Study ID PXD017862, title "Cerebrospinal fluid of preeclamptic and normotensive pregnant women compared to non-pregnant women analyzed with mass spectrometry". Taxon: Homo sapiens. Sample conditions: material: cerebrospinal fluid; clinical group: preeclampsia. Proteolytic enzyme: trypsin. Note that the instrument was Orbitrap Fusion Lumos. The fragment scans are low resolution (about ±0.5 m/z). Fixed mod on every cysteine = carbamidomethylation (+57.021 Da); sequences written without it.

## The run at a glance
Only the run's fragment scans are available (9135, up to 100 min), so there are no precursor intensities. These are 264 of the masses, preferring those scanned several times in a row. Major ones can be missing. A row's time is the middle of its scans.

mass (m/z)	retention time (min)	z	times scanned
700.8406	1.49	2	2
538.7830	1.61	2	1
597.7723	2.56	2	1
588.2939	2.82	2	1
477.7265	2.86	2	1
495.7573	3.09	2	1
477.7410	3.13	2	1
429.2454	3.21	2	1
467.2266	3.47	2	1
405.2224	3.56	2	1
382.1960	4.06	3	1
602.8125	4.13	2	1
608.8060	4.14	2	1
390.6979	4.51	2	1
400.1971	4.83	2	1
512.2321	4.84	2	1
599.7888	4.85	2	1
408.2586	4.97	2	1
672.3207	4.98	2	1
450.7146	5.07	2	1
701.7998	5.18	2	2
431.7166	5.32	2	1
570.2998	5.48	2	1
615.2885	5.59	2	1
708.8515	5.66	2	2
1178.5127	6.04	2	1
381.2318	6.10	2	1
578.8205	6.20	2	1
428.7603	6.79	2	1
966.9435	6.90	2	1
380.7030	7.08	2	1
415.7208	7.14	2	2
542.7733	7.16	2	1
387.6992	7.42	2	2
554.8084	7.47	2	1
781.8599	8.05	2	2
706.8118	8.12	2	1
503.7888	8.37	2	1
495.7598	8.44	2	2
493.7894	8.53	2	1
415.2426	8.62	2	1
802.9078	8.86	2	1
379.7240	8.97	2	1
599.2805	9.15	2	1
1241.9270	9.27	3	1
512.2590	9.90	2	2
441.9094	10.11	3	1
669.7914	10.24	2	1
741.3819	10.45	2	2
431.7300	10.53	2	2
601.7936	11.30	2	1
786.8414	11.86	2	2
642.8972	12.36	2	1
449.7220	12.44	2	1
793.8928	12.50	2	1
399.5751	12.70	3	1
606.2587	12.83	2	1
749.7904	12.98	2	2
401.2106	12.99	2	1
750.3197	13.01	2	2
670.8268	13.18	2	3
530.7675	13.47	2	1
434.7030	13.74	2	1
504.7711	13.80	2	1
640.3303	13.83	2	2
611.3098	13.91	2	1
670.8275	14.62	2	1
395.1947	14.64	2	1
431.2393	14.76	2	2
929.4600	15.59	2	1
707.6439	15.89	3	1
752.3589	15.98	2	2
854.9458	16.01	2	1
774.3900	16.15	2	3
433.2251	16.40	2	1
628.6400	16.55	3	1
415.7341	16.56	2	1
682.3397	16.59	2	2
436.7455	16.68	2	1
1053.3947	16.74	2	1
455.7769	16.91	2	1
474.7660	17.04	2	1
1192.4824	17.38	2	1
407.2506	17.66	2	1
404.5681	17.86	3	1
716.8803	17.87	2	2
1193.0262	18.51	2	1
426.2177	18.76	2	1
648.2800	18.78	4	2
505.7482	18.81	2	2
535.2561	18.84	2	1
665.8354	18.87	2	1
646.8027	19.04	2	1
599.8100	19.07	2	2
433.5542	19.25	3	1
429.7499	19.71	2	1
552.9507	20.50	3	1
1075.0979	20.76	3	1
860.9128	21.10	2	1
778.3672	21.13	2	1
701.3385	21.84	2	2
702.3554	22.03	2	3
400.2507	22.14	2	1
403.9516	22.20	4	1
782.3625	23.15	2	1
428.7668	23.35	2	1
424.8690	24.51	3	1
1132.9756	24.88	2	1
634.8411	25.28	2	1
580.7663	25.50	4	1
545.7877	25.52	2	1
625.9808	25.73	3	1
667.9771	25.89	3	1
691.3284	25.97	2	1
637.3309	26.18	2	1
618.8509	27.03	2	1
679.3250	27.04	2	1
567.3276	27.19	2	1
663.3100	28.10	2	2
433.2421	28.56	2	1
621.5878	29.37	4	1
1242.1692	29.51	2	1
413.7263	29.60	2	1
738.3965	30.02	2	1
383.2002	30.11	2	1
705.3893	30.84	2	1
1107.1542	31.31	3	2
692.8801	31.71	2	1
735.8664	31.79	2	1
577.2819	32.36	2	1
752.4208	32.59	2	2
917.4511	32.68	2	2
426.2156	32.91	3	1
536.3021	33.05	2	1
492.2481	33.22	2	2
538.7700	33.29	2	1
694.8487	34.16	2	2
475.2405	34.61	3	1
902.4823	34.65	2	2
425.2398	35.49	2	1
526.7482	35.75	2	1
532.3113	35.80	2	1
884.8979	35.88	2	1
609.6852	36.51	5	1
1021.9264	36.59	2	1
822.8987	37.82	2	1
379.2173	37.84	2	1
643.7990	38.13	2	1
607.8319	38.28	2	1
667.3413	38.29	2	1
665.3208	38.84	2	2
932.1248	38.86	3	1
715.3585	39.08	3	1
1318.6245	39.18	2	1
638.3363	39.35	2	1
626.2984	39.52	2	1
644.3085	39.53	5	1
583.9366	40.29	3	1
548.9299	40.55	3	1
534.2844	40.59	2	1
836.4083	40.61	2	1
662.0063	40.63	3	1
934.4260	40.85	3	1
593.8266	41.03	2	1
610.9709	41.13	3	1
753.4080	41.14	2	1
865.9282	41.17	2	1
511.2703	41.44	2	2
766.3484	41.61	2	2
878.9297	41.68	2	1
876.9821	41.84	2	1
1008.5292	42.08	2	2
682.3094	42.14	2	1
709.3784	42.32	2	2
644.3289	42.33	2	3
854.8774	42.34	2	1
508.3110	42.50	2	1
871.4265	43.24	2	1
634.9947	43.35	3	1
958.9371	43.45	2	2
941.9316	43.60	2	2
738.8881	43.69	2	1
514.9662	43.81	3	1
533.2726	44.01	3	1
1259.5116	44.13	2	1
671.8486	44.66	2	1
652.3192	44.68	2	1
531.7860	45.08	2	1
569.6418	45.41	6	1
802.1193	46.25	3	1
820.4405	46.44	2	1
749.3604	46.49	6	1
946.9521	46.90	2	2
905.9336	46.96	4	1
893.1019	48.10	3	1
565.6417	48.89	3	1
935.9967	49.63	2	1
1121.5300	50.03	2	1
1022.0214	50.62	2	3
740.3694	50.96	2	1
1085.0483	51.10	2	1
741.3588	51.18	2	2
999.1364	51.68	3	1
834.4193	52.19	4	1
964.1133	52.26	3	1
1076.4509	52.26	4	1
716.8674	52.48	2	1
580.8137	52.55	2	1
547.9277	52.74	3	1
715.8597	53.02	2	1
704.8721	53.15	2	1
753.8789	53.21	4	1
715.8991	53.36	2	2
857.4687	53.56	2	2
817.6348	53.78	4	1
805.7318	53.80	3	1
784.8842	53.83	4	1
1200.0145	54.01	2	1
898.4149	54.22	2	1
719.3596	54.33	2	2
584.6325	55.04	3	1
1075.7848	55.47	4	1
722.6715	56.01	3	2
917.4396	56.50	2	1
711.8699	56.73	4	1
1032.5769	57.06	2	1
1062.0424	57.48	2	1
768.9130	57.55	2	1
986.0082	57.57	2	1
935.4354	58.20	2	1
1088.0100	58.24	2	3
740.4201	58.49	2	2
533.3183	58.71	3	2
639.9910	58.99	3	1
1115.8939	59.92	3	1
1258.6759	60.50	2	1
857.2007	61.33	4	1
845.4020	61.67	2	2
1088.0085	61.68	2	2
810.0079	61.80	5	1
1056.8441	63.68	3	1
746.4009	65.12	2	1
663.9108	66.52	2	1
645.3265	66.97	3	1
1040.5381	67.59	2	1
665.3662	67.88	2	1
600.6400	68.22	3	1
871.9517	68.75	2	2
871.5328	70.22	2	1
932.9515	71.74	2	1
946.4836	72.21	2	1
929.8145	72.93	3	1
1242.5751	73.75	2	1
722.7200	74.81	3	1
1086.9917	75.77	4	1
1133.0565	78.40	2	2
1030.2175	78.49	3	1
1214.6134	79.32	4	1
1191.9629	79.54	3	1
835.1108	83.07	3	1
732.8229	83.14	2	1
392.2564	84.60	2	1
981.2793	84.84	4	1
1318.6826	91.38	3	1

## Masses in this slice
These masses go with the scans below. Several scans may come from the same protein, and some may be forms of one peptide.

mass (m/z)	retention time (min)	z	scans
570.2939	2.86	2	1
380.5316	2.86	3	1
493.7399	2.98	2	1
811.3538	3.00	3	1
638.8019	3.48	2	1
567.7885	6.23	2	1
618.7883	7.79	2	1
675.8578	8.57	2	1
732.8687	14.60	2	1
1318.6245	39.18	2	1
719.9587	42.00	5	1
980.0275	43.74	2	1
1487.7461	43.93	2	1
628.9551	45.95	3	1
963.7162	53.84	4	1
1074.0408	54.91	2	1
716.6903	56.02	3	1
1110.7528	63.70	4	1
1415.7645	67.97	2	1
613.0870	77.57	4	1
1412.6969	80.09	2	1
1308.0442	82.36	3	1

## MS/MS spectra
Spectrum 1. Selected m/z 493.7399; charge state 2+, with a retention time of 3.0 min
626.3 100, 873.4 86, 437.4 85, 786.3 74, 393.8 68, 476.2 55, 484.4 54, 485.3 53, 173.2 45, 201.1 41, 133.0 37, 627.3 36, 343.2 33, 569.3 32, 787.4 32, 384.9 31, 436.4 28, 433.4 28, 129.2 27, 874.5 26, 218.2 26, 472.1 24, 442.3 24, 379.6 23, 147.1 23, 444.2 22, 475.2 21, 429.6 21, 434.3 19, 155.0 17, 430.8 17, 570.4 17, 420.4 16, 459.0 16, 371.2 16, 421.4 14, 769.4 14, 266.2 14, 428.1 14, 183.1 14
Proposed peptide: LSCGPTSHK
ID confidence: 99%
Protein: Low-density lipoprotein receptor-related protein 8 (LRP8, Q14114)
Peak labels: 147.1 y1; 173.2 a2; 183.1 b2-H2O; 201.1 b2; 266.2 y2-H2O; 343.2 b3-H2O; 371.2 y3; 393.8 y7(2+); 437.4 y8(2+); 472.1 y4; 484.4 precursor-H2O(2+); 569.3 y5; 626.3 y6; 627.3 y6 M+1; 769.4 y7-NH3; 786.3 y7; 787.4 y7 M+1; 873.4 y8; 874.5 y8 M+1

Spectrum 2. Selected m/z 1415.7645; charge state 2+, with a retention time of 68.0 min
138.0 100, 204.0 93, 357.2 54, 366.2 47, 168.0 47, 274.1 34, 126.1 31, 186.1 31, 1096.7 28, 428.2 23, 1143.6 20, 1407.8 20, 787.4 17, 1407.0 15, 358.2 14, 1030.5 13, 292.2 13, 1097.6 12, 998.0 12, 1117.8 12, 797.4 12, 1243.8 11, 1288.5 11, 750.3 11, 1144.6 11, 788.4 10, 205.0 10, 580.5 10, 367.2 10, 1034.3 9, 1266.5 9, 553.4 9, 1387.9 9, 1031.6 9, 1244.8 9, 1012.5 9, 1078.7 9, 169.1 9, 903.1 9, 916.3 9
Proposed peptide: SVLGQLGITKVFSNGADLSGVTEEAPLK
ID confidence: 90%
Protein: Alpha-1-antitrypsin (SERPINA1, P01009)
Peak labels: 357.2 b4 or y3; 428.2 y4; 787.4 y7; 788.4 y7 M+1; 1012.5 y10-H2O; 1030.5 y10; 1031.6 y10 M+1; 1078.7 b11-H2O; 1096.7 b11; 1097.6 b11 M+1; 1143.6 y11; 1144.6 y11 M+1; 1243.8 b12; 1244.8 b12 M+1; 1266.5 y25(2+); 1407.0 precursor-H2O(2+)

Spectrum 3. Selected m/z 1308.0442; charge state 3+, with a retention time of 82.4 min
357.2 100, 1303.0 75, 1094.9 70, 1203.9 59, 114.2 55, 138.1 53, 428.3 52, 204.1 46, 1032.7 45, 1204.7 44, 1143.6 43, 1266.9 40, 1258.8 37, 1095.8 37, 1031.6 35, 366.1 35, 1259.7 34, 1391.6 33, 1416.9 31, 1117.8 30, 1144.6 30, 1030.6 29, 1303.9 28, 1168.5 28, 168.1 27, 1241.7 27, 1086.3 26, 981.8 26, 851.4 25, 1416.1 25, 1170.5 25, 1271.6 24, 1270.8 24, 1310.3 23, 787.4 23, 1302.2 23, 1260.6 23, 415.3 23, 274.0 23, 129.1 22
Compared with scan 2, the neutral mass is about 1091.60 Da heavier. Shared peaks include scan 2's y4, y7, y10 and y11.
Proposed peptide: LSITGTYDLKSVLGQLGITKVFSNGADLSGVTEEAPLK
ID confidence: 90%
Protein: Alpha-1-antitrypsin (SERPINA1, P01009)
Peak labels: 129.1 y1-H2O; 357.2 y3; 415.3 b4; 428.3 y4; 787.4 y7; 851.4 b8; 981.8 y19(2+); 1030.6 y10; 1094.9 b21(2+); 1143.6 y11; 1144.6 y11 M+1; 1168.5 b22(2+); 1203.9 y35(3+); 1241.7 y12-NH3 or y36(3+); 1258.8 y12; 1259.7 y12 M+1; 1270.8 y37(3+); 1302.2 precursor-H2O(3+); 1391.6 b13; 1416.1 y28(2+)

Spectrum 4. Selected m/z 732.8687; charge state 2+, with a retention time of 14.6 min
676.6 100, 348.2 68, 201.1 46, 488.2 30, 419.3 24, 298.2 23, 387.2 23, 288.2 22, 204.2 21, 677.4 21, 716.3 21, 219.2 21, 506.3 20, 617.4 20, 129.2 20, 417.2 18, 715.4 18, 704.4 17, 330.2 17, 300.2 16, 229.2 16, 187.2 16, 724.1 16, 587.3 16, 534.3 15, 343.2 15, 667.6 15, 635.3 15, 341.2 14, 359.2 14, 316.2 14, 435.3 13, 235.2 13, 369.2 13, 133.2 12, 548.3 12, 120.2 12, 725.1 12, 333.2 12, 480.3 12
Proposed peptide: IPNEGHISHFQ[Deamidated]GK
ID confidence: 98%
Protein: Neural cell adhesion molecule L1-like protein (CHL1, O00533)
Peak labels: 120.2 F immonium; 129.2 y1-H2O; 187.2 y2-NH3; 204.2 y2; 333.2 y3; 480.3 y4; 506.3 y9(2+); 617.4 y5; 676.6 y12(2+); 704.4 y6; 724.1 precursor-H2O(2+)

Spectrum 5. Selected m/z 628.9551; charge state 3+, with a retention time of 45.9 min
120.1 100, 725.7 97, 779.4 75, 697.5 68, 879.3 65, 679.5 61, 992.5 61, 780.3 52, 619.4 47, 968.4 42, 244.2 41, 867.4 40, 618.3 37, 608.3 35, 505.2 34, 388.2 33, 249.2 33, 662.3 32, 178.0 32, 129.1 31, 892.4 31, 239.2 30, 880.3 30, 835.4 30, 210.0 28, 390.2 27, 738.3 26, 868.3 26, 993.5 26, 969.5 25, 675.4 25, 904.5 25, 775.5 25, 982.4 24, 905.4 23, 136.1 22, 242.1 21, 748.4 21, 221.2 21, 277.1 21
Proposed peptide: QTTAM[Oxidation]VMRGNCSFHTK
ID confidence: 40%
Other possibilities: QTTAMVM[Oxidation]RGNCSFHTK (prob. 15%)
Protein: Signal peptide peptidase-like 2C (SPPL2C, Q8IUH8), if the peptide is right
Peak labels (top candidate): 120.1 F immonium; 129.1 y1-H2O; 390.2 y6(2+) or b7(2+); 619.4 y5 or y10(2+); 779.4 y6 or b7; 879.3 y15(2+); 992.5 b9; 993.5 b9 M+1

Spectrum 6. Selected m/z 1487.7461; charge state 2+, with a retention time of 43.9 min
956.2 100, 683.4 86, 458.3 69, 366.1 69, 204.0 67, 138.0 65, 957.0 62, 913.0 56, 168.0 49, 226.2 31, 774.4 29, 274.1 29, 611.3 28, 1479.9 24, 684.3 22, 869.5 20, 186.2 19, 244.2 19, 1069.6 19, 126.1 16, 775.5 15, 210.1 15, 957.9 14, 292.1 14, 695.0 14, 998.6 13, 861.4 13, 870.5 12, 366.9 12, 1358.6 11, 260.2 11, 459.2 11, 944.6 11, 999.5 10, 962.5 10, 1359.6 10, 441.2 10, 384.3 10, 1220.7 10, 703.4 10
Proposed peptide: KPQSAVYSTGSNGILLCEAEGEPQPTIK
ID confidence: 98%
Protein: Neural cell adhesion molecule L1-like protein (CHL1, O00533)
Peak labels: 226.2 b2; 260.2 y2; 441.2 b4; 458.3 y4; 459.2 y4 M+1; 611.3 b6; 683.4 y6; 684.3 y6 M+1; 774.4 b7; 775.5 b7 M+1; 861.4 b8; 869.5 y8; 870.5 y8 M+1; 944.6 b9-H2O; 962.5 b9; 998.6 y9; 999.5 y9 M+1; 1069.6 y10; 1220.7 b12; 1358.6 y12; 1359.6 y12 M+1

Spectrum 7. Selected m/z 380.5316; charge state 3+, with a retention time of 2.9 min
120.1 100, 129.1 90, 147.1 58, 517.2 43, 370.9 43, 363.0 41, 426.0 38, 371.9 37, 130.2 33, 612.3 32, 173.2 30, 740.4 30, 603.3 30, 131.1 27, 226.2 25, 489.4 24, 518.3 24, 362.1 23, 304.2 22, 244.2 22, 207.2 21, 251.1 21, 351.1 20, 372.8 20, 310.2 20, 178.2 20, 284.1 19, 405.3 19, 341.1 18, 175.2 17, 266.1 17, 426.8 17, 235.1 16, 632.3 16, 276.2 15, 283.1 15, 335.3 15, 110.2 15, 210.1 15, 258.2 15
Proposed peptide: ASLQHGQAAEK
ID confidence: 98%
Protein: Golgi-associated kinase 1B (GASK1B, Q6UWH4)
Peak labels: 110.2 H immonium; 129.1 y1-H2O; 147.1 y1; 244.2 a3; 258.2 y2-H2O; 276.2 y2; 370.9 y7(2+); 603.3 y6; 740.4 y7

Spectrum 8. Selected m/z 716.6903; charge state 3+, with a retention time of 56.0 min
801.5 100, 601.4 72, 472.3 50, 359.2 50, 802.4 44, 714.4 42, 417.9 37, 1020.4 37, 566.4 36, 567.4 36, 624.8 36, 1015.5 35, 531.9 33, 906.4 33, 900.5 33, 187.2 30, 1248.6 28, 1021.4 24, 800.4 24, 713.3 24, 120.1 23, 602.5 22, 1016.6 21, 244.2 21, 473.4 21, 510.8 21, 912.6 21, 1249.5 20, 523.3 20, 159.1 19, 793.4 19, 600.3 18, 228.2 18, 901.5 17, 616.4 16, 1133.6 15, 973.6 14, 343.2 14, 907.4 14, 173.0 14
Proposed peptide: DAPDHQELNLDVSLQ[Deamidated]LPSR
ID confidence: 95%
Protein: Complement C3 (C3, P01024)
Peak labels: 159.1 a2; 187.2 b2; 244.2 y2-H2O; 359.2 y3; 472.3 y4; 473.4 y4 M+1; 510.8 b9(2+); 601.4 y5; 602.5 y5 M+1; 624.8 b11(2+); 714.4 y6; 793.4 b7; 801.5 y7; 802.4 y7 M+1; 900.5 y8; 901.5 y8 M+1; 906.4 b8; 907.4 b8 M+1; 1015.5 y9; 1016.6 y9 M+1; 1020.4 b9; 1021.4 b9 M+1; 1133.6 b10; 1248.6 b11; 1249.5 b11 M+1

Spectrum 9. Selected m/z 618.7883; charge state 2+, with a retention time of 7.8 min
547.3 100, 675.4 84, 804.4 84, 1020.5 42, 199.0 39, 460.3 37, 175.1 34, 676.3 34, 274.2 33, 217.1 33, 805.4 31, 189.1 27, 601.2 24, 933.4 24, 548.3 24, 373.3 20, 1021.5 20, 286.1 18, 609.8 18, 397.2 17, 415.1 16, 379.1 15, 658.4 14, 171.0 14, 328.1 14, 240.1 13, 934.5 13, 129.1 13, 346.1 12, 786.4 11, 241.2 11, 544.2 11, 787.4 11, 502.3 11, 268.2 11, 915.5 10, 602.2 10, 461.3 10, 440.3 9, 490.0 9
Proposed peptide: [Acetyl]-SSESEKDKER
ID confidence: 99%
Protein: Uncharacterized protein C12orf60 (C12orf60, Q5U649)
Peak labels: 175.1 y1; 189.1 a2; 199.0 b2-H2O; 217.1 b2; 286.1 y2-H2O; 328.1 b3-H2O; 346.1 b3; 415.1 b4-H2O; 544.2 b5-H2O; 547.3 y4; 548.3 y4 M+1; 609.8 precursor-H2O(2+); 658.4 y5-NH3; 675.4 y5; 676.3 y5 M+1; 786.4 y6-H2O; 804.4 y6; 933.4 b8; 934.5 b8 M+1; 1020.5 y8; 1021.5 y8 M+1

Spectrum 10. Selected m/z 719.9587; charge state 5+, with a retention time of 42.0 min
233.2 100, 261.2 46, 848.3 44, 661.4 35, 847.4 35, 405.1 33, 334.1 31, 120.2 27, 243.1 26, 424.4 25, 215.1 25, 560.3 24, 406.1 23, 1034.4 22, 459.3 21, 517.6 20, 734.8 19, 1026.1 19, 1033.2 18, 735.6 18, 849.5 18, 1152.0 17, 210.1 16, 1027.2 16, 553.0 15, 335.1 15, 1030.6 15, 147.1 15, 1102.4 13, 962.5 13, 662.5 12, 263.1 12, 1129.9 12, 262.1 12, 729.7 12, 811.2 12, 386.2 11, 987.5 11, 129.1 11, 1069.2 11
Proposed peptide: TLCLSTPSSSTVKHSTSSIGSMLAQADKLPM[Oxidation]TDK
ID confidence: 45%
Other possibilities: TLCLSTPSSSTVKHSTSSIGSM[Oxidation]LAQADKLPMTDK (prob. 10%)
Protein: Histone-lysine N-methyltransferase 2A (KMT2A, Q03164), if the peptide is right
Peak labels (top candidate): 129.1 y1-H2O; 147.1 y1; 215.1 b2; 517.6 y9(2+) or b10(2+); 848.3 y7; 849.5 y7 M+1; 1034.4 y9 or b10

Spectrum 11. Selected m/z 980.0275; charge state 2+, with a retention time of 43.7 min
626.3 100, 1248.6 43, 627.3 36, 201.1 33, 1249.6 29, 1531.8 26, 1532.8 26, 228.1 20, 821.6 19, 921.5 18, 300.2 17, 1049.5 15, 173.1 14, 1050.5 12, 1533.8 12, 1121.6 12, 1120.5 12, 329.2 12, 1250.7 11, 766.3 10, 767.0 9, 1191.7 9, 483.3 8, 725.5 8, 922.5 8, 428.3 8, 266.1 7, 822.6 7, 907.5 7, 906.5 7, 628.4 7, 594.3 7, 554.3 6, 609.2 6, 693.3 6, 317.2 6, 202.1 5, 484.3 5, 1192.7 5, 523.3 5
Proposed peptide: GGPAM[Oxidation]TPPSPKRGPAIPSPK
ID confidence: 90%
Protein: Nascent polypeptide-associated complex subunit alpha, muscle-specific form (NACA, E9PAV3)
Peak labels: 266.1 b4-NH3; 428.3 y4; 523.3 y5-H2O; 594.3 y6-H2O; 725.5 b8; 766.3 y8; 1531.8 b16; 1532.8 b16 M+1

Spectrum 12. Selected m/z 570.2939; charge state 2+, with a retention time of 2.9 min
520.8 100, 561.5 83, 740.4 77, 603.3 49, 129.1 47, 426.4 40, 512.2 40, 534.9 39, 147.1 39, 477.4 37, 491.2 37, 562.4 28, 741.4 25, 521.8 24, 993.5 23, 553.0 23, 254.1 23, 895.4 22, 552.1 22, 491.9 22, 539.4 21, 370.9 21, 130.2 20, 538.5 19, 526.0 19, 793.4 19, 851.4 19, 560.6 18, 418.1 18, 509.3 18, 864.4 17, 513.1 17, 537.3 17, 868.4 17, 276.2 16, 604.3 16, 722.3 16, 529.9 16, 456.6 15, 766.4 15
The same neutral mass as scan 7, in a different charge state and at about the same time. Shared peaks include that scan's y1, y2, y6, y7 and y7(2+).
Proposed peptide: ASLQHGQAAEK
ID confidence: 99%
Protein: Golgi-associated kinase 1B (GASK1B, Q6UWH4)
Peak labels: 129.1 y1-H2O; 147.1 y1; 254.1 b3-H2O; 276.2 y2; 370.9 y7(2+); 418.1 y4; 491.2 y9(2+); 509.3 a5; 534.9 y10(2+); 537.3 b5; 561.5 precursor-H2O(2+); 603.3 y6; 604.3 y6 M+1; 722.3 b7; 740.4 y7; 741.4 y7 M+1; 793.4 b8; 851.4 y8-NH3; 864.4 b9; 868.4 y8; 993.5 b10

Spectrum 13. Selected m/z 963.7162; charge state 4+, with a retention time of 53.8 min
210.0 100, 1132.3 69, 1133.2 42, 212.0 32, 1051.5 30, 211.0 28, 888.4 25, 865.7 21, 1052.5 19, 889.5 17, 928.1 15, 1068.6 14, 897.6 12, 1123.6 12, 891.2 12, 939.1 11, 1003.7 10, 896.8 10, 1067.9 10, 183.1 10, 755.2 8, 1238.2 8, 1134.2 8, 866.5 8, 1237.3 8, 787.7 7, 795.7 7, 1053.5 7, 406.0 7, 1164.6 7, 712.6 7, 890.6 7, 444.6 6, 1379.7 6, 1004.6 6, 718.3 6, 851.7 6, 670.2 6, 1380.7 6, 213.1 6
Proposed peptide: RYGHGVSEEDKGFGPIFEEQPINTIYPEESLEGK
ID confidence: 90%
Protein: Contactin-1 (CNTN1, Q12860)
Peak labels: 444.6 y8(2+); 670.2 b6; 712.6 b19(3+); 755.2 b20(3+); 787.7 b21(3+); 795.7 y14(2+); 865.7 b16(2+); 888.4 y8; 889.5 y8 M+1; 896.8 b24(3+); 939.1 b17(2+); 1003.7 b18(2+); 1051.5 y9; 1052.5 y9 M+1; 1067.9 b19(2+); 1132.3 b20(2+); 1164.6 y10; 1237.3 b22(2+); 1379.7 y12; 1380.7 y12 M+1

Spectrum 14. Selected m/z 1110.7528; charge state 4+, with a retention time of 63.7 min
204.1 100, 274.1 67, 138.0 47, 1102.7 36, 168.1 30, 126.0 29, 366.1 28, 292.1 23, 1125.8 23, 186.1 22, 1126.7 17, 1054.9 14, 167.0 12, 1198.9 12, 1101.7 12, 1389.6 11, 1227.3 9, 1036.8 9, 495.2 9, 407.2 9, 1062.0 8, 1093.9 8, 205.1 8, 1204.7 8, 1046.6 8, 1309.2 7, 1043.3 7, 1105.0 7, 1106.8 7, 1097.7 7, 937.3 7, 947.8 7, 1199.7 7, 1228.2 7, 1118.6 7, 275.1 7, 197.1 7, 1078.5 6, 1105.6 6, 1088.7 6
Proposed peptide: QMPVEMSRPAVPLLNSNNEKMSDPNM[Oxidation]EANSHYGHNDDVR
ID confidence: 25%
Other possibilities: QMPVEM[Oxidation]SRPAVPLLNSNNEKMSDPNMEANSHYGHNDDVR (prob. 15%); QMPVEMSRPAVPLLNSNNEKM[Oxidation]SDPNMEANSHYGHNDDVR (prob. 10%); QM[Oxidation]PVEMSRPAVPLLNSNNEKMSDPNMEANSHYGHNDDVR (prob. 10%)
Protein: Platelet endothelial cell adhesion molecule (PECAM1, P16284), if the peptide is right
Peak labels (top candidate): 138.0 y2(2+); 274.1 y2; 407.2 y7(2+); 1043.3 b28(3+); 1054.9 b19(2+); 1093.9 y19-H2O(2+); 1102.7 y19(2+); 1118.6 b20(2+)

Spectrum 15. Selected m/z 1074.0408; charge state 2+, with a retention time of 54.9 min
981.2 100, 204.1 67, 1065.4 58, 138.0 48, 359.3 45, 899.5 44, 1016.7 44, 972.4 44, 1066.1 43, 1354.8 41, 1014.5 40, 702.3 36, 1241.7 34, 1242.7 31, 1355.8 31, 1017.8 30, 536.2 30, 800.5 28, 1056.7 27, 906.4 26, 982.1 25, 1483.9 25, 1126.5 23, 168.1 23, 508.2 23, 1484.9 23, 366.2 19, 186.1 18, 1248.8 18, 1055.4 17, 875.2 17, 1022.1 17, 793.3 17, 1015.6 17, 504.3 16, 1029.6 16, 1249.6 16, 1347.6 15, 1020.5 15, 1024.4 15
Compared with scan 8, the neutral mass is about 0.98 Da lighter. The peaks in common include scan 8's b7, b8, b9 and y3.
Proposed peptide: DAPDHQELNLDVSLQLPSR
ID confidence: 99%
Protein: Complement C3 (C3, P01024)
Peak labels: 359.3 y3; 508.2 a5; 536.2 b5; 793.3 b7; 800.5 y7; 875.2 y15(2+); 899.5 y8; 906.4 b8; 981.2 y17(2+); 1014.5 y9; 1015.6 y9 M+1; 1016.7 y18(2+); 1020.5 b9; 1065.4 precursor-H2O(2+); 1241.7 y11; 1242.7 y11 M+1; 1347.6 b12; 1354.8 y12; 1355.8 y12 M+1; 1483.9 y13; 1484.9 y13 M+1

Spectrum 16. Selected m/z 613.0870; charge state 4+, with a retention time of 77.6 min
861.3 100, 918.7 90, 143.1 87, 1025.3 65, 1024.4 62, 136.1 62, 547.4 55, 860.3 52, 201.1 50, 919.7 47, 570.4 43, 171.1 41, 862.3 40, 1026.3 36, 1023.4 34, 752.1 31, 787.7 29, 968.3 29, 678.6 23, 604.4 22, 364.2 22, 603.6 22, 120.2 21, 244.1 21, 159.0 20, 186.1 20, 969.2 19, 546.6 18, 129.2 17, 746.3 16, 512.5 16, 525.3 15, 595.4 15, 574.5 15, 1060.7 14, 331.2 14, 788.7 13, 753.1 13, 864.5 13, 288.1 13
Proposed peptide: GLASANVDFAFSLYKHLVALSPK picked at isotope +1
ID confidence: 85%
Protein: Corticosteroid-binding globulin (SERPINA6, P08185)
Peak labels: 120.2 F immonium; 129.2 y1-H2O; 136.1 Y immonium; 143.1 a2; 171.1 b2; 244.1 y2; 331.2 y3; 364.2 y7(2+); 547.4 b11(2+); 574.5 y15(3+); 595.4 b7-H2O; 678.6 y12(2+); 752.1 y13(2+); 787.7 y14(2+); 861.3 y15(2+) or b16(2+); 864.5 y8; 918.7 y16(2+); 968.3 y17(2+); 1025.3 y18(2+); 1060.7 y19(2+)

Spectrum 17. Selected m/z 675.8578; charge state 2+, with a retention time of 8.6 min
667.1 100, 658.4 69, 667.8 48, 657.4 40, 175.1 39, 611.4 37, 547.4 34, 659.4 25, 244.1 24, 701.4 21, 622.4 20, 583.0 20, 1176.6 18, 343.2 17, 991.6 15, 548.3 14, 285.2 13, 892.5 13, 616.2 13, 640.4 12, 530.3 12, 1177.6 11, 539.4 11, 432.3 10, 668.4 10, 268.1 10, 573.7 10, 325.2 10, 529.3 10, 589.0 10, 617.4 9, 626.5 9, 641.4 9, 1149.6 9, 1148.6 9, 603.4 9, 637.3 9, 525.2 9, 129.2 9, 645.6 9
Proposed peptide: ENVVMRPNHVR
ID confidence: 99%
Protein: WAP, Kazal, immunoglobulin, Kunitz and NTR domain-containing protein 2 (WFIKKN2, Q8TEU8)
Peak labels: 175.1 y1; 244.1 b2; 325.2 b3-H2O; 343.2 b3; 525.2 y4; 539.4 b9(2+); 589.0 b10(2+); 611.4 y10(2+); 622.4 y5; 667.1 precursor-H2O(2+); 667.8 precursor-NH3(2+); 701.4 a6; 892.5 y7-NH3; 991.6 y8-NH3; 1148.6 a10; 1176.6 b10; 1177.6 b10 M+1

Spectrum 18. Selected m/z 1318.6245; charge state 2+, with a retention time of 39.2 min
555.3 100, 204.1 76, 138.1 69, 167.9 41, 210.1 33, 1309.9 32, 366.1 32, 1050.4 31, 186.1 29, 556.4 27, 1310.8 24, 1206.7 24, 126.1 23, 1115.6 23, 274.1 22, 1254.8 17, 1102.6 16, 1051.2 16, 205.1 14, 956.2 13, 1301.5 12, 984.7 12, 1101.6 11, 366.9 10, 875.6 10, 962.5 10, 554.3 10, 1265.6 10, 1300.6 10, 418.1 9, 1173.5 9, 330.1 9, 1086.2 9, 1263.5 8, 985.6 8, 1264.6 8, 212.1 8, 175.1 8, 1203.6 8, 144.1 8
Proposed peptide: KPSQLSSFSWDNCDEGKDPAVIR
ID confidence: 90%
Protein: Ganglioside GM2 activator (GM2A, P17900)
Peak labels: 175.1 y1; 554.3 b5; 555.3 y5; 556.4 y5 M+1; 875.6 b8; 962.5 b9; 984.7 y9; 985.6 y9 M+1; 1254.8 y22(2+); 1263.5 b11; 1264.6 b11 M+1; 1309.9 precursor-H2O(2+)

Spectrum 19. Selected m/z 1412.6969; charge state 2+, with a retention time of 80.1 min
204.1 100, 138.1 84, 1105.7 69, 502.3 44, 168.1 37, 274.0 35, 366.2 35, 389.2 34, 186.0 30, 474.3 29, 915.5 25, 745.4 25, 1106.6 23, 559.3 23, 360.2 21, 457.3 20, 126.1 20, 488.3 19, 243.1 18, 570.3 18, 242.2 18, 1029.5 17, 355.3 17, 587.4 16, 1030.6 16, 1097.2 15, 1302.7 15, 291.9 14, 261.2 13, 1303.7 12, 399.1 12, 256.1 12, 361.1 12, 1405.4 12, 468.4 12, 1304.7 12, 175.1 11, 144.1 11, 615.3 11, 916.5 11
Proposed peptide: LFLGALPGEDSSTSFCLNGLWAQGQR
ID confidence: 90%
Protein: Sex hormone-binding globulin (SHBG, P04278)
Peak labels: 175.1 y1; 243.1 b2-H2O; 261.2 b2; 360.2 y3; 474.3 a5; 488.3 y4; 502.3 b5; 559.3 y5; 587.4 a6; 615.3 b6; 745.4 y6; 915.5 y8; 916.5 y8 M+1; 1029.5 y9; 1105.7 y20(2+); 1302.7 y11; 1303.7 y11 M+1

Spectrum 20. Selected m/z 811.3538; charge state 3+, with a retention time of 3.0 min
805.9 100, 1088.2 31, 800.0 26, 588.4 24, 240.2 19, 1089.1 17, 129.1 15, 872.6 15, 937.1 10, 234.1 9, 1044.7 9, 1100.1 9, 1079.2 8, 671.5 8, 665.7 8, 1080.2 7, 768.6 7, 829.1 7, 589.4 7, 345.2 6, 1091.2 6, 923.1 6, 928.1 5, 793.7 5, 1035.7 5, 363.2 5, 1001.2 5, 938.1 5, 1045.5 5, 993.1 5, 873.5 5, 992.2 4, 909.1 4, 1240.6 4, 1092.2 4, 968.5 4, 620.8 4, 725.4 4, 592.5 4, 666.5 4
Proposed peptide: EKSSQESGEETGSQENHPQESK
ID confidence: 99%
Protein: Secretogranin-1 (CHGB, P05060)
Peak labels: 129.1 y1-H2O; 234.1 y2; 240.2 b2-H2O; 363.2 y3; 588.4 y5; 589.4 y5 M+1; 592.5 y10(2+); 620.8 y11(2+); 671.5 y12(2+); 725.4 y6; 768.6 y21(3+); 829.1 y15(2+); 872.6 y16(2+); 923.1 b17(2+); 928.1 y17-H2O(2+); 937.1 y17(2+); 968.5 y8; 1001.2 y18(2+); 1044.7 y19(2+); 1079.2 y20-H2O(2+); 1088.2 y20(2+); 1100.1 b20(2+); 1240.6 y11

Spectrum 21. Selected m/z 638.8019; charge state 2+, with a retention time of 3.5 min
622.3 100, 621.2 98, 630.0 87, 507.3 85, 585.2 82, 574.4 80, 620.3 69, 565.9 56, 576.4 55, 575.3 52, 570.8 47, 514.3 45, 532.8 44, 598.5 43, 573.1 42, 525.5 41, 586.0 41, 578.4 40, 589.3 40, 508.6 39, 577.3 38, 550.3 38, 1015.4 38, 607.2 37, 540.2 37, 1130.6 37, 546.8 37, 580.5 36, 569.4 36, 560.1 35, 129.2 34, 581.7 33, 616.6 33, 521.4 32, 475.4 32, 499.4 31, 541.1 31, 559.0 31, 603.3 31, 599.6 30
Proposed peptide: RYGHGVSEEDK
ID confidence: 98%
Protein: Contactin-1 (CNTN1, Q12860)
Peak labels: 129.2 a1; 514.3 b4; 607.2 y5; 630.0 precursor-H2O(2+); 1015.4 b9; 1130.6 b10

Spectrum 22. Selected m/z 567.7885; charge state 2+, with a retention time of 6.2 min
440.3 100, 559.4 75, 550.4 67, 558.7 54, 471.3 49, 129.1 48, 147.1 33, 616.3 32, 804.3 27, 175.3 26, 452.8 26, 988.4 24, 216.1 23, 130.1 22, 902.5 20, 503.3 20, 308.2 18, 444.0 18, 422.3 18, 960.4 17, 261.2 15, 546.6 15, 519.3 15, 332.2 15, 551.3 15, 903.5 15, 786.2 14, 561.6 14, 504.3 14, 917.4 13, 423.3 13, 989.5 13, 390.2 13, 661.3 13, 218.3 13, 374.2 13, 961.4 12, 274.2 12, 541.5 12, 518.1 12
Proposed peptide: EMEELLDKK
ID confidence: 75%
Protein: Coiled-coil domain-containing protein 102B (CCDC102B, Q68D86), if the peptide is right
Peak labels: 129.1 y1-H2O; 147.1 y1; 261.2 b2; 390.2 y3; 503.3 y4; 558.7 precursor-H2O(2+); 616.3 y5; 988.4 b8; 989.5 b8 M+1

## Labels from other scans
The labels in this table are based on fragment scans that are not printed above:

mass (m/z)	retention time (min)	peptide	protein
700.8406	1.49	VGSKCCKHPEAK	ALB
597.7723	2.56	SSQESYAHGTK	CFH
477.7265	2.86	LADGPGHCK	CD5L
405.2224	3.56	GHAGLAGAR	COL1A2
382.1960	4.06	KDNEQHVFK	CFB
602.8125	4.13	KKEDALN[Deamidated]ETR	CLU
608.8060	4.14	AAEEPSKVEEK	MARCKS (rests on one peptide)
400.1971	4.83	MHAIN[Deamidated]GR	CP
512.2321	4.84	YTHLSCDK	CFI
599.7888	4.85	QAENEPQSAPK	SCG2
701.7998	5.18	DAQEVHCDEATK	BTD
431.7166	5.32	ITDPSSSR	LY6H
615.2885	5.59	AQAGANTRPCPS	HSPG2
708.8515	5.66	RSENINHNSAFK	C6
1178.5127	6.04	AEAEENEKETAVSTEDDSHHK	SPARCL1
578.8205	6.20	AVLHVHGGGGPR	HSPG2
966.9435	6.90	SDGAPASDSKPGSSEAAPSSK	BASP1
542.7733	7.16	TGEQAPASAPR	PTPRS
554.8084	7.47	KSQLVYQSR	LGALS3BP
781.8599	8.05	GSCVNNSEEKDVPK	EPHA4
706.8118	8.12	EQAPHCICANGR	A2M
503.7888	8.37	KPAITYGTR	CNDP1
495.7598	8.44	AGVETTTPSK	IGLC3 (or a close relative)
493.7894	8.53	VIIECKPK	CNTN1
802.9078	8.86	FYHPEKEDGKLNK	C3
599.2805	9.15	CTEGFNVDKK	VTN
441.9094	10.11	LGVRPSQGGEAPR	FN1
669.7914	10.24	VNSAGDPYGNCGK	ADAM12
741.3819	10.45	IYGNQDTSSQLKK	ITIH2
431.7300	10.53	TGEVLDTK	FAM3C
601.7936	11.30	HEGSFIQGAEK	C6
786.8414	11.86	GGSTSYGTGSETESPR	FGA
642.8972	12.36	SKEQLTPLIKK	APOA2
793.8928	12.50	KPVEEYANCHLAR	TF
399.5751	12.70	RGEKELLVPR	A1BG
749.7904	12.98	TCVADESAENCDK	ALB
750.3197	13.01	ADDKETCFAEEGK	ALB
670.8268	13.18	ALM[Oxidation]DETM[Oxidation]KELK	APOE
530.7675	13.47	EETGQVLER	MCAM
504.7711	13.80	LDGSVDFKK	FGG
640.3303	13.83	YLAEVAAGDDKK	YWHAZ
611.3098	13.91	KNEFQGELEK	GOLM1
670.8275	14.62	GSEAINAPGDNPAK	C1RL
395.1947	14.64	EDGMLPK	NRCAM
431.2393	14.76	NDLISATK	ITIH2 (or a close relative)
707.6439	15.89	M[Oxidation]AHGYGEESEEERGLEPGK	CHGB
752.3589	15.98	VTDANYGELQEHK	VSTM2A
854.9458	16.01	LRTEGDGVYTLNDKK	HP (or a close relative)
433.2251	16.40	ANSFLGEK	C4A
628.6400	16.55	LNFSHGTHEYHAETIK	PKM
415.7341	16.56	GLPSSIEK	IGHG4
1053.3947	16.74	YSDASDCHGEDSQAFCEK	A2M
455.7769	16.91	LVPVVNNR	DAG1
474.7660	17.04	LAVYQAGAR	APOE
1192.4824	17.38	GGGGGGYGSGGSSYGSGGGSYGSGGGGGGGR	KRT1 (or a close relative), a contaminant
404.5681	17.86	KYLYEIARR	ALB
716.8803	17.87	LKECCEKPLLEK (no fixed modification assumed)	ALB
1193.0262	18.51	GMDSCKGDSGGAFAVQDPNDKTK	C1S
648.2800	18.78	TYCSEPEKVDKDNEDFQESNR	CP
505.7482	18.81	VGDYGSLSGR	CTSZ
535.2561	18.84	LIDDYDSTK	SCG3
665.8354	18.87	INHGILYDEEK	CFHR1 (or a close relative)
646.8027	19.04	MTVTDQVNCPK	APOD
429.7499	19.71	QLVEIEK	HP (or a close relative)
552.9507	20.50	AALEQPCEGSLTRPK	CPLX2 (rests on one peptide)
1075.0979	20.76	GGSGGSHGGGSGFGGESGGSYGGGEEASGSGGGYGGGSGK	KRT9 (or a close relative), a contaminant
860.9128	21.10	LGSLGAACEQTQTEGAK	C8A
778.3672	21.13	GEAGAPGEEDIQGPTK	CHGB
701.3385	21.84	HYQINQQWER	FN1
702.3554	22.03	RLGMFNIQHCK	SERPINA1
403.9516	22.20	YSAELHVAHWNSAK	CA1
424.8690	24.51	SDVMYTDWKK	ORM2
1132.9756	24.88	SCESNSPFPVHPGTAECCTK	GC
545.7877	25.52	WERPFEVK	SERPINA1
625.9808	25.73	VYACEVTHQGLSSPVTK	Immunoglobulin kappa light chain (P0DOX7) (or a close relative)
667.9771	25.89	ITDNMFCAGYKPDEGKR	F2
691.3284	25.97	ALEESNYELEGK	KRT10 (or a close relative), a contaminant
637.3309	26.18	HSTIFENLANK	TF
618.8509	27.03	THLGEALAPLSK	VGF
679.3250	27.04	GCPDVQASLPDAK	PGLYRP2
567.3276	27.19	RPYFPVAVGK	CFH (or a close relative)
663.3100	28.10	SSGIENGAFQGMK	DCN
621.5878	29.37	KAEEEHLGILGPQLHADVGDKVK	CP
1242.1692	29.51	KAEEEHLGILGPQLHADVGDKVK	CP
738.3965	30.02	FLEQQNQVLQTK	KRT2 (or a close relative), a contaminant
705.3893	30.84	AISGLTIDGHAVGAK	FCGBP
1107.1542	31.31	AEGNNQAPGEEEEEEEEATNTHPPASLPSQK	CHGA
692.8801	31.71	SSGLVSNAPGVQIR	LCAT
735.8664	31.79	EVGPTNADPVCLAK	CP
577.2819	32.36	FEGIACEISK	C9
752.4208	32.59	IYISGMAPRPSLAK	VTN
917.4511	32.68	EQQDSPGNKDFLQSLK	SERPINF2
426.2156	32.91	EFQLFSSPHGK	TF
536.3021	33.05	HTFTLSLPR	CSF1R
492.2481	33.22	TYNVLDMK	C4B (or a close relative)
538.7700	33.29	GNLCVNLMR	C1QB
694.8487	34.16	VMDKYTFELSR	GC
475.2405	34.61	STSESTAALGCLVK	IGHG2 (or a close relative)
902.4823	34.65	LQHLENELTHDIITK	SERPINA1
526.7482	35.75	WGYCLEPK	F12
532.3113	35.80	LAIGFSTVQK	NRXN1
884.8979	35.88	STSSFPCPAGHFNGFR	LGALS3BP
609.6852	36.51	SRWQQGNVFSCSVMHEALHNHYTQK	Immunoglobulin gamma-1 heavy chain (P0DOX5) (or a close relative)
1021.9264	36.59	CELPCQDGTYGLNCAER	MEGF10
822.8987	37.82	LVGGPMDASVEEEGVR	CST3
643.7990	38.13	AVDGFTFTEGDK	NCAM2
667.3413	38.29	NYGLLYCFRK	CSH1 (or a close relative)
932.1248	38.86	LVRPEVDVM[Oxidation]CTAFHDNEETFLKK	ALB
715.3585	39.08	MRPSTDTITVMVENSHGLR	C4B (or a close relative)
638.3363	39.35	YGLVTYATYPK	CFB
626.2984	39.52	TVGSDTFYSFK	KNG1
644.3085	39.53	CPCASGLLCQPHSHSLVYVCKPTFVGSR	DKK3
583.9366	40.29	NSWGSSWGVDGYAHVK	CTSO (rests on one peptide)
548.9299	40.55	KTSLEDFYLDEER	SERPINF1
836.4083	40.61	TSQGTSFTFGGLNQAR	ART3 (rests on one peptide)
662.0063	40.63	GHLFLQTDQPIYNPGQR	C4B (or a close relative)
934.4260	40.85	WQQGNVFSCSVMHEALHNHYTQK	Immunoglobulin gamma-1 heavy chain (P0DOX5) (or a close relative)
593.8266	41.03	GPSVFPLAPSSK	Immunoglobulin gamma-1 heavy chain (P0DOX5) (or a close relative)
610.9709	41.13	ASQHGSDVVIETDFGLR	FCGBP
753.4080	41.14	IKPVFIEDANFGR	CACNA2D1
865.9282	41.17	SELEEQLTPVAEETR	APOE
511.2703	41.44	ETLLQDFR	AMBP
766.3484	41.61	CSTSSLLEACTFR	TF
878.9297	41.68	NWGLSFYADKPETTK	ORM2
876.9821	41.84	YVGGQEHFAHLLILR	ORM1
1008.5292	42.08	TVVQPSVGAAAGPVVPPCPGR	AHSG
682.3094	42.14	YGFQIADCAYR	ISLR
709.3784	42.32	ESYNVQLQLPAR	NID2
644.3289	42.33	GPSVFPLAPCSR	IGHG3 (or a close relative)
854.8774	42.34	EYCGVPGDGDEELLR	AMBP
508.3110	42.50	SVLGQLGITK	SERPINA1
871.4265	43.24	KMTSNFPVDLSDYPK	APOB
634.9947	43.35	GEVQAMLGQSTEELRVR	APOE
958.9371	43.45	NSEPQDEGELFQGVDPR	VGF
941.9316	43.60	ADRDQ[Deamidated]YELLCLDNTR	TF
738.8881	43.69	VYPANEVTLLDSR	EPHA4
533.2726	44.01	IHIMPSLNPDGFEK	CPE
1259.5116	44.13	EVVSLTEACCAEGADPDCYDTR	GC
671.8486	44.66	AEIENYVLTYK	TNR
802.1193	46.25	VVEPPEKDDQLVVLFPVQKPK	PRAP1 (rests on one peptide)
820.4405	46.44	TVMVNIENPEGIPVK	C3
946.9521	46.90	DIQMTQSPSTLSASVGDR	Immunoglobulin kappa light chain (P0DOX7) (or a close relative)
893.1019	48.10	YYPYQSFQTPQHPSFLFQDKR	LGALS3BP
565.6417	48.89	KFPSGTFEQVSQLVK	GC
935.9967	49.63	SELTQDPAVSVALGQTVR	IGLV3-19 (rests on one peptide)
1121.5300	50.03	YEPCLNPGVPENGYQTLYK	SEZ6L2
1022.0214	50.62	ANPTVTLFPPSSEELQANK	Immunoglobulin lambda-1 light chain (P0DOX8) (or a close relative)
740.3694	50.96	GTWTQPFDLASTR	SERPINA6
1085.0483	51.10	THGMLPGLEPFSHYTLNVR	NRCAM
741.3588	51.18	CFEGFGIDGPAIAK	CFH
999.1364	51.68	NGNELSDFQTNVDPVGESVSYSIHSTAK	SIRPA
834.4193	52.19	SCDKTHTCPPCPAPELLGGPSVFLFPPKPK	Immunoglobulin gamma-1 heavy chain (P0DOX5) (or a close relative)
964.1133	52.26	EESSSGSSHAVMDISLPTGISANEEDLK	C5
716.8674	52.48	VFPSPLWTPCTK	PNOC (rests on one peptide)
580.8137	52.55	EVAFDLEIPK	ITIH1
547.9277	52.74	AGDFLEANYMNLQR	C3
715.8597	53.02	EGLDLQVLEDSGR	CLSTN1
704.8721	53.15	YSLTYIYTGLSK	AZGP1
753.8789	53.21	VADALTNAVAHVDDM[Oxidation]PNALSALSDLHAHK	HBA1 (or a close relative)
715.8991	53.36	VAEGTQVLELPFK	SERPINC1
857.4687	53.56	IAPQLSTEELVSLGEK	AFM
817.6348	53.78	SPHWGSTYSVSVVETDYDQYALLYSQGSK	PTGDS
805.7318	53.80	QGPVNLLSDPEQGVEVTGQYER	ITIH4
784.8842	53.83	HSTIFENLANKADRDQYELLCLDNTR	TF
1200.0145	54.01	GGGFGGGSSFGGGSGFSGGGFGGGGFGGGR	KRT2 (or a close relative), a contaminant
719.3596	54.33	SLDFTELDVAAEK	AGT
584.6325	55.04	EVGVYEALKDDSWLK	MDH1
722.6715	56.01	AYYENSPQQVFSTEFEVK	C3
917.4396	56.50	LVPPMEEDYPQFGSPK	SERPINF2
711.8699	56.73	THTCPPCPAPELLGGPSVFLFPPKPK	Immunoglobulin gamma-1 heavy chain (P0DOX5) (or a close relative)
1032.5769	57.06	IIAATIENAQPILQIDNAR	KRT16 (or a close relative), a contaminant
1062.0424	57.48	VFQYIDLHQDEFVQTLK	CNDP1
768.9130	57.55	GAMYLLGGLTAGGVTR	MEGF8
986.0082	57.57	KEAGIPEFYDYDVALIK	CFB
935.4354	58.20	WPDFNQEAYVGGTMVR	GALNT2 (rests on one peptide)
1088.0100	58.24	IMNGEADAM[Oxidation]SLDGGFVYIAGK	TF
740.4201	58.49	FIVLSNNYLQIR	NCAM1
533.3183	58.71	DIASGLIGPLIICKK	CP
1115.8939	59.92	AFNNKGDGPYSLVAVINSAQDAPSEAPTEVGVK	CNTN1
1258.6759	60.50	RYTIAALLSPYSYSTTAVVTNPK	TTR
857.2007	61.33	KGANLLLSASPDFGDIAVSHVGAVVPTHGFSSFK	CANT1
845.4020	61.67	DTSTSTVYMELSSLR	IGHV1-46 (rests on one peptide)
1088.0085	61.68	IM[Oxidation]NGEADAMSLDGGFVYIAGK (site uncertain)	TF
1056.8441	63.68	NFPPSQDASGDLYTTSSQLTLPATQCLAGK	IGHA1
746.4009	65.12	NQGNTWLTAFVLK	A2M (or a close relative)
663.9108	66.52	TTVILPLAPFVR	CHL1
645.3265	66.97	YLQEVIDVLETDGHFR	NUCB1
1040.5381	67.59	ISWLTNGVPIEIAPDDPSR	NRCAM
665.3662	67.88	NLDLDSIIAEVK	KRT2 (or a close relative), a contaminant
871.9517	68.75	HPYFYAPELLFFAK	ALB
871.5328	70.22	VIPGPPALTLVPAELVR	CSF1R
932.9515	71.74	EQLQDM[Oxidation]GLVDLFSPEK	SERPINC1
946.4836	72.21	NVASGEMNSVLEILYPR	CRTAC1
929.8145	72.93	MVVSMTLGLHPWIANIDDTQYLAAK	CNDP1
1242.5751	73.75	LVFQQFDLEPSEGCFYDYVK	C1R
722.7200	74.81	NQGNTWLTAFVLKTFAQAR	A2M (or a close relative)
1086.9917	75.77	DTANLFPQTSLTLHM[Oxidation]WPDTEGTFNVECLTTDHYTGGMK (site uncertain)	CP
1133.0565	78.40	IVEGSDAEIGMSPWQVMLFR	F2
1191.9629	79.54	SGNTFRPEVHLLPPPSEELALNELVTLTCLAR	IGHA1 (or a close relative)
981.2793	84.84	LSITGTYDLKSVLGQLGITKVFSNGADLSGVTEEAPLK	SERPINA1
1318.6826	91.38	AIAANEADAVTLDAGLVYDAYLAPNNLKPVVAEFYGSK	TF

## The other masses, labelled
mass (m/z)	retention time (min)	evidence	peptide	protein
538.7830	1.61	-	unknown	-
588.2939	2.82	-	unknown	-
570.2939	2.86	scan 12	ASLQHGQAAEK	GASK1B
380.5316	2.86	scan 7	ASLQHGQAAEK	GASK1B
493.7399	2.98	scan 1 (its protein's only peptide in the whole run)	LSCGPTSHK	LRP8 (rests on one peptide)
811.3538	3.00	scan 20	EKSSQESGEETGSQENHPQESK	CHGB
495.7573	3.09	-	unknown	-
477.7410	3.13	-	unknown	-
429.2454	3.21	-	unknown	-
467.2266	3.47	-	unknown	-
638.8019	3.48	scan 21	RYGHGVSEEDK	CNTN1
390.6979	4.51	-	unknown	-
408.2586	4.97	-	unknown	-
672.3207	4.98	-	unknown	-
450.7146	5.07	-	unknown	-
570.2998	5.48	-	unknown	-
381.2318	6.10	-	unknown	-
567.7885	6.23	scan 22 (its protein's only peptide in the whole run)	EMEELLDKK (uncertain)	CCDC102B, if the peptide is right (rests on one peptide)
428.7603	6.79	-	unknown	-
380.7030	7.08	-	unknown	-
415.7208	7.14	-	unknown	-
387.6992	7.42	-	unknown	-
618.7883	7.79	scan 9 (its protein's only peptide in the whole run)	[Acetyl]-SSESEKDKER	C12orf60 (rests on one peptide)
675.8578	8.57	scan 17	ENVVMRPNHVR	WFIKKN2
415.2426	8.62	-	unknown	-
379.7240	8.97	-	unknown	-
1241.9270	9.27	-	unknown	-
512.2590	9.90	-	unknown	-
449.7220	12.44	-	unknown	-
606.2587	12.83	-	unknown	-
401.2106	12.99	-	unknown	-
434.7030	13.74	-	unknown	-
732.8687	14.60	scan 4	IPNEGHISHFQ[Deamidated]GK	CHL1
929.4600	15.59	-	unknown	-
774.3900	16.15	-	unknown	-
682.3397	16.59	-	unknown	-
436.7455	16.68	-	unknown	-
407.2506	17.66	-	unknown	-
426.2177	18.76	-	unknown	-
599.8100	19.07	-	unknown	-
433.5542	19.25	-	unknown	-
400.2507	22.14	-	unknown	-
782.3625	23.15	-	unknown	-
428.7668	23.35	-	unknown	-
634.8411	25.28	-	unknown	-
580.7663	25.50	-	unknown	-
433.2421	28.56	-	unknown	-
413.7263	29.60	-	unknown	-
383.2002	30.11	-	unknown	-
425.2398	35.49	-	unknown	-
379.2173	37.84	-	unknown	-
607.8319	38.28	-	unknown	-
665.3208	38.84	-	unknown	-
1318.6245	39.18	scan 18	KPSQLSSFSWDNCDEGKDPAVIR	GM2A
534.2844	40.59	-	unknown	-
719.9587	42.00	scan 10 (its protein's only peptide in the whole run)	TLCLSTPSSSTVKHSTSSIGSMLAQADKLPM[Oxidation]TDK (only a guess)	KMT2A, if the peptide is right (rests on one peptide)
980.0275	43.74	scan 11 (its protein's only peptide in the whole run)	GGPAM[Oxidation]TPPSPKRGPAIPSPK	NACA (rests on one peptide)
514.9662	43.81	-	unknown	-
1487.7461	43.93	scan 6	KPQSAVYSTGSNGILLCEAEGEPQPTIK	CHL1
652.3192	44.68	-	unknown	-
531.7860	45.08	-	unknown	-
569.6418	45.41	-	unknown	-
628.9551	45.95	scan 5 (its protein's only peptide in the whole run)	QTTAM[Oxidation]VMRGNCSFHTK (only a guess)	SPPL2C, if the peptide is right (rests on one peptide)
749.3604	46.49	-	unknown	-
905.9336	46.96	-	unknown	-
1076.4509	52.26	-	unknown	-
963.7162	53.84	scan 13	RYGHGVSEEDKGFGPIFEEQPINTIYPEESLEGK	CNTN1
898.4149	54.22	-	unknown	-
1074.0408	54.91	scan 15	DAPDHQELNLDVSLQLPSR	C3
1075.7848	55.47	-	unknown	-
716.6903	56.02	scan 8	DAPDHQELNLDVSLQ[Deamidated]LPSR	C3
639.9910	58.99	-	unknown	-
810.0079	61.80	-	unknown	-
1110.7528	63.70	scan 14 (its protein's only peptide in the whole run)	QMPVEMSRPAVPLLNSNNEKMSDPNM[Oxidation]EANSHYGHNDDVR (only a guess)	PECAM1, if the peptide is right (rests on one peptide)
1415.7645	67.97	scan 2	SVLGQLGITKVFSNGADLSGVTEEAPLK	SERPINA1
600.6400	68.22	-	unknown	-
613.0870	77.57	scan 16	GLASANVDFAFSLYKHLVALSPK picked at isotope +1	SERPINA6
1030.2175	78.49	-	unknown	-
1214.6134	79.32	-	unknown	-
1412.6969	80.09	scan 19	LFLGALPGEDSSTSFCLNGLWAQGQR	SHBG
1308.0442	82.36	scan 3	LSITGTYDLKSVLGQLGITKVFSNGADLSGVTEEAPLK	SERPINA1
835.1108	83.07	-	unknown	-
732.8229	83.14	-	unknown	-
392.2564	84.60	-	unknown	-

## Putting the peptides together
- Scans 2 and 3: 2 peptides of Alpha-1-antitrypsin (SERPINA1, P01009). These scans cover residues 315-352 of its 418 residues.
- Scans 4 and 6: 2 peptides of Neural cell adhesion molecule L1-like protein (CHL1, O00533). These scans cover residues 94-106 and 336-363 of its 1208 residues.
- Scans 13 and 21: 2 peptides of Contactin-1 (CNTN1, Q12860). These scans cover residues 27-60 of its 1018 residues.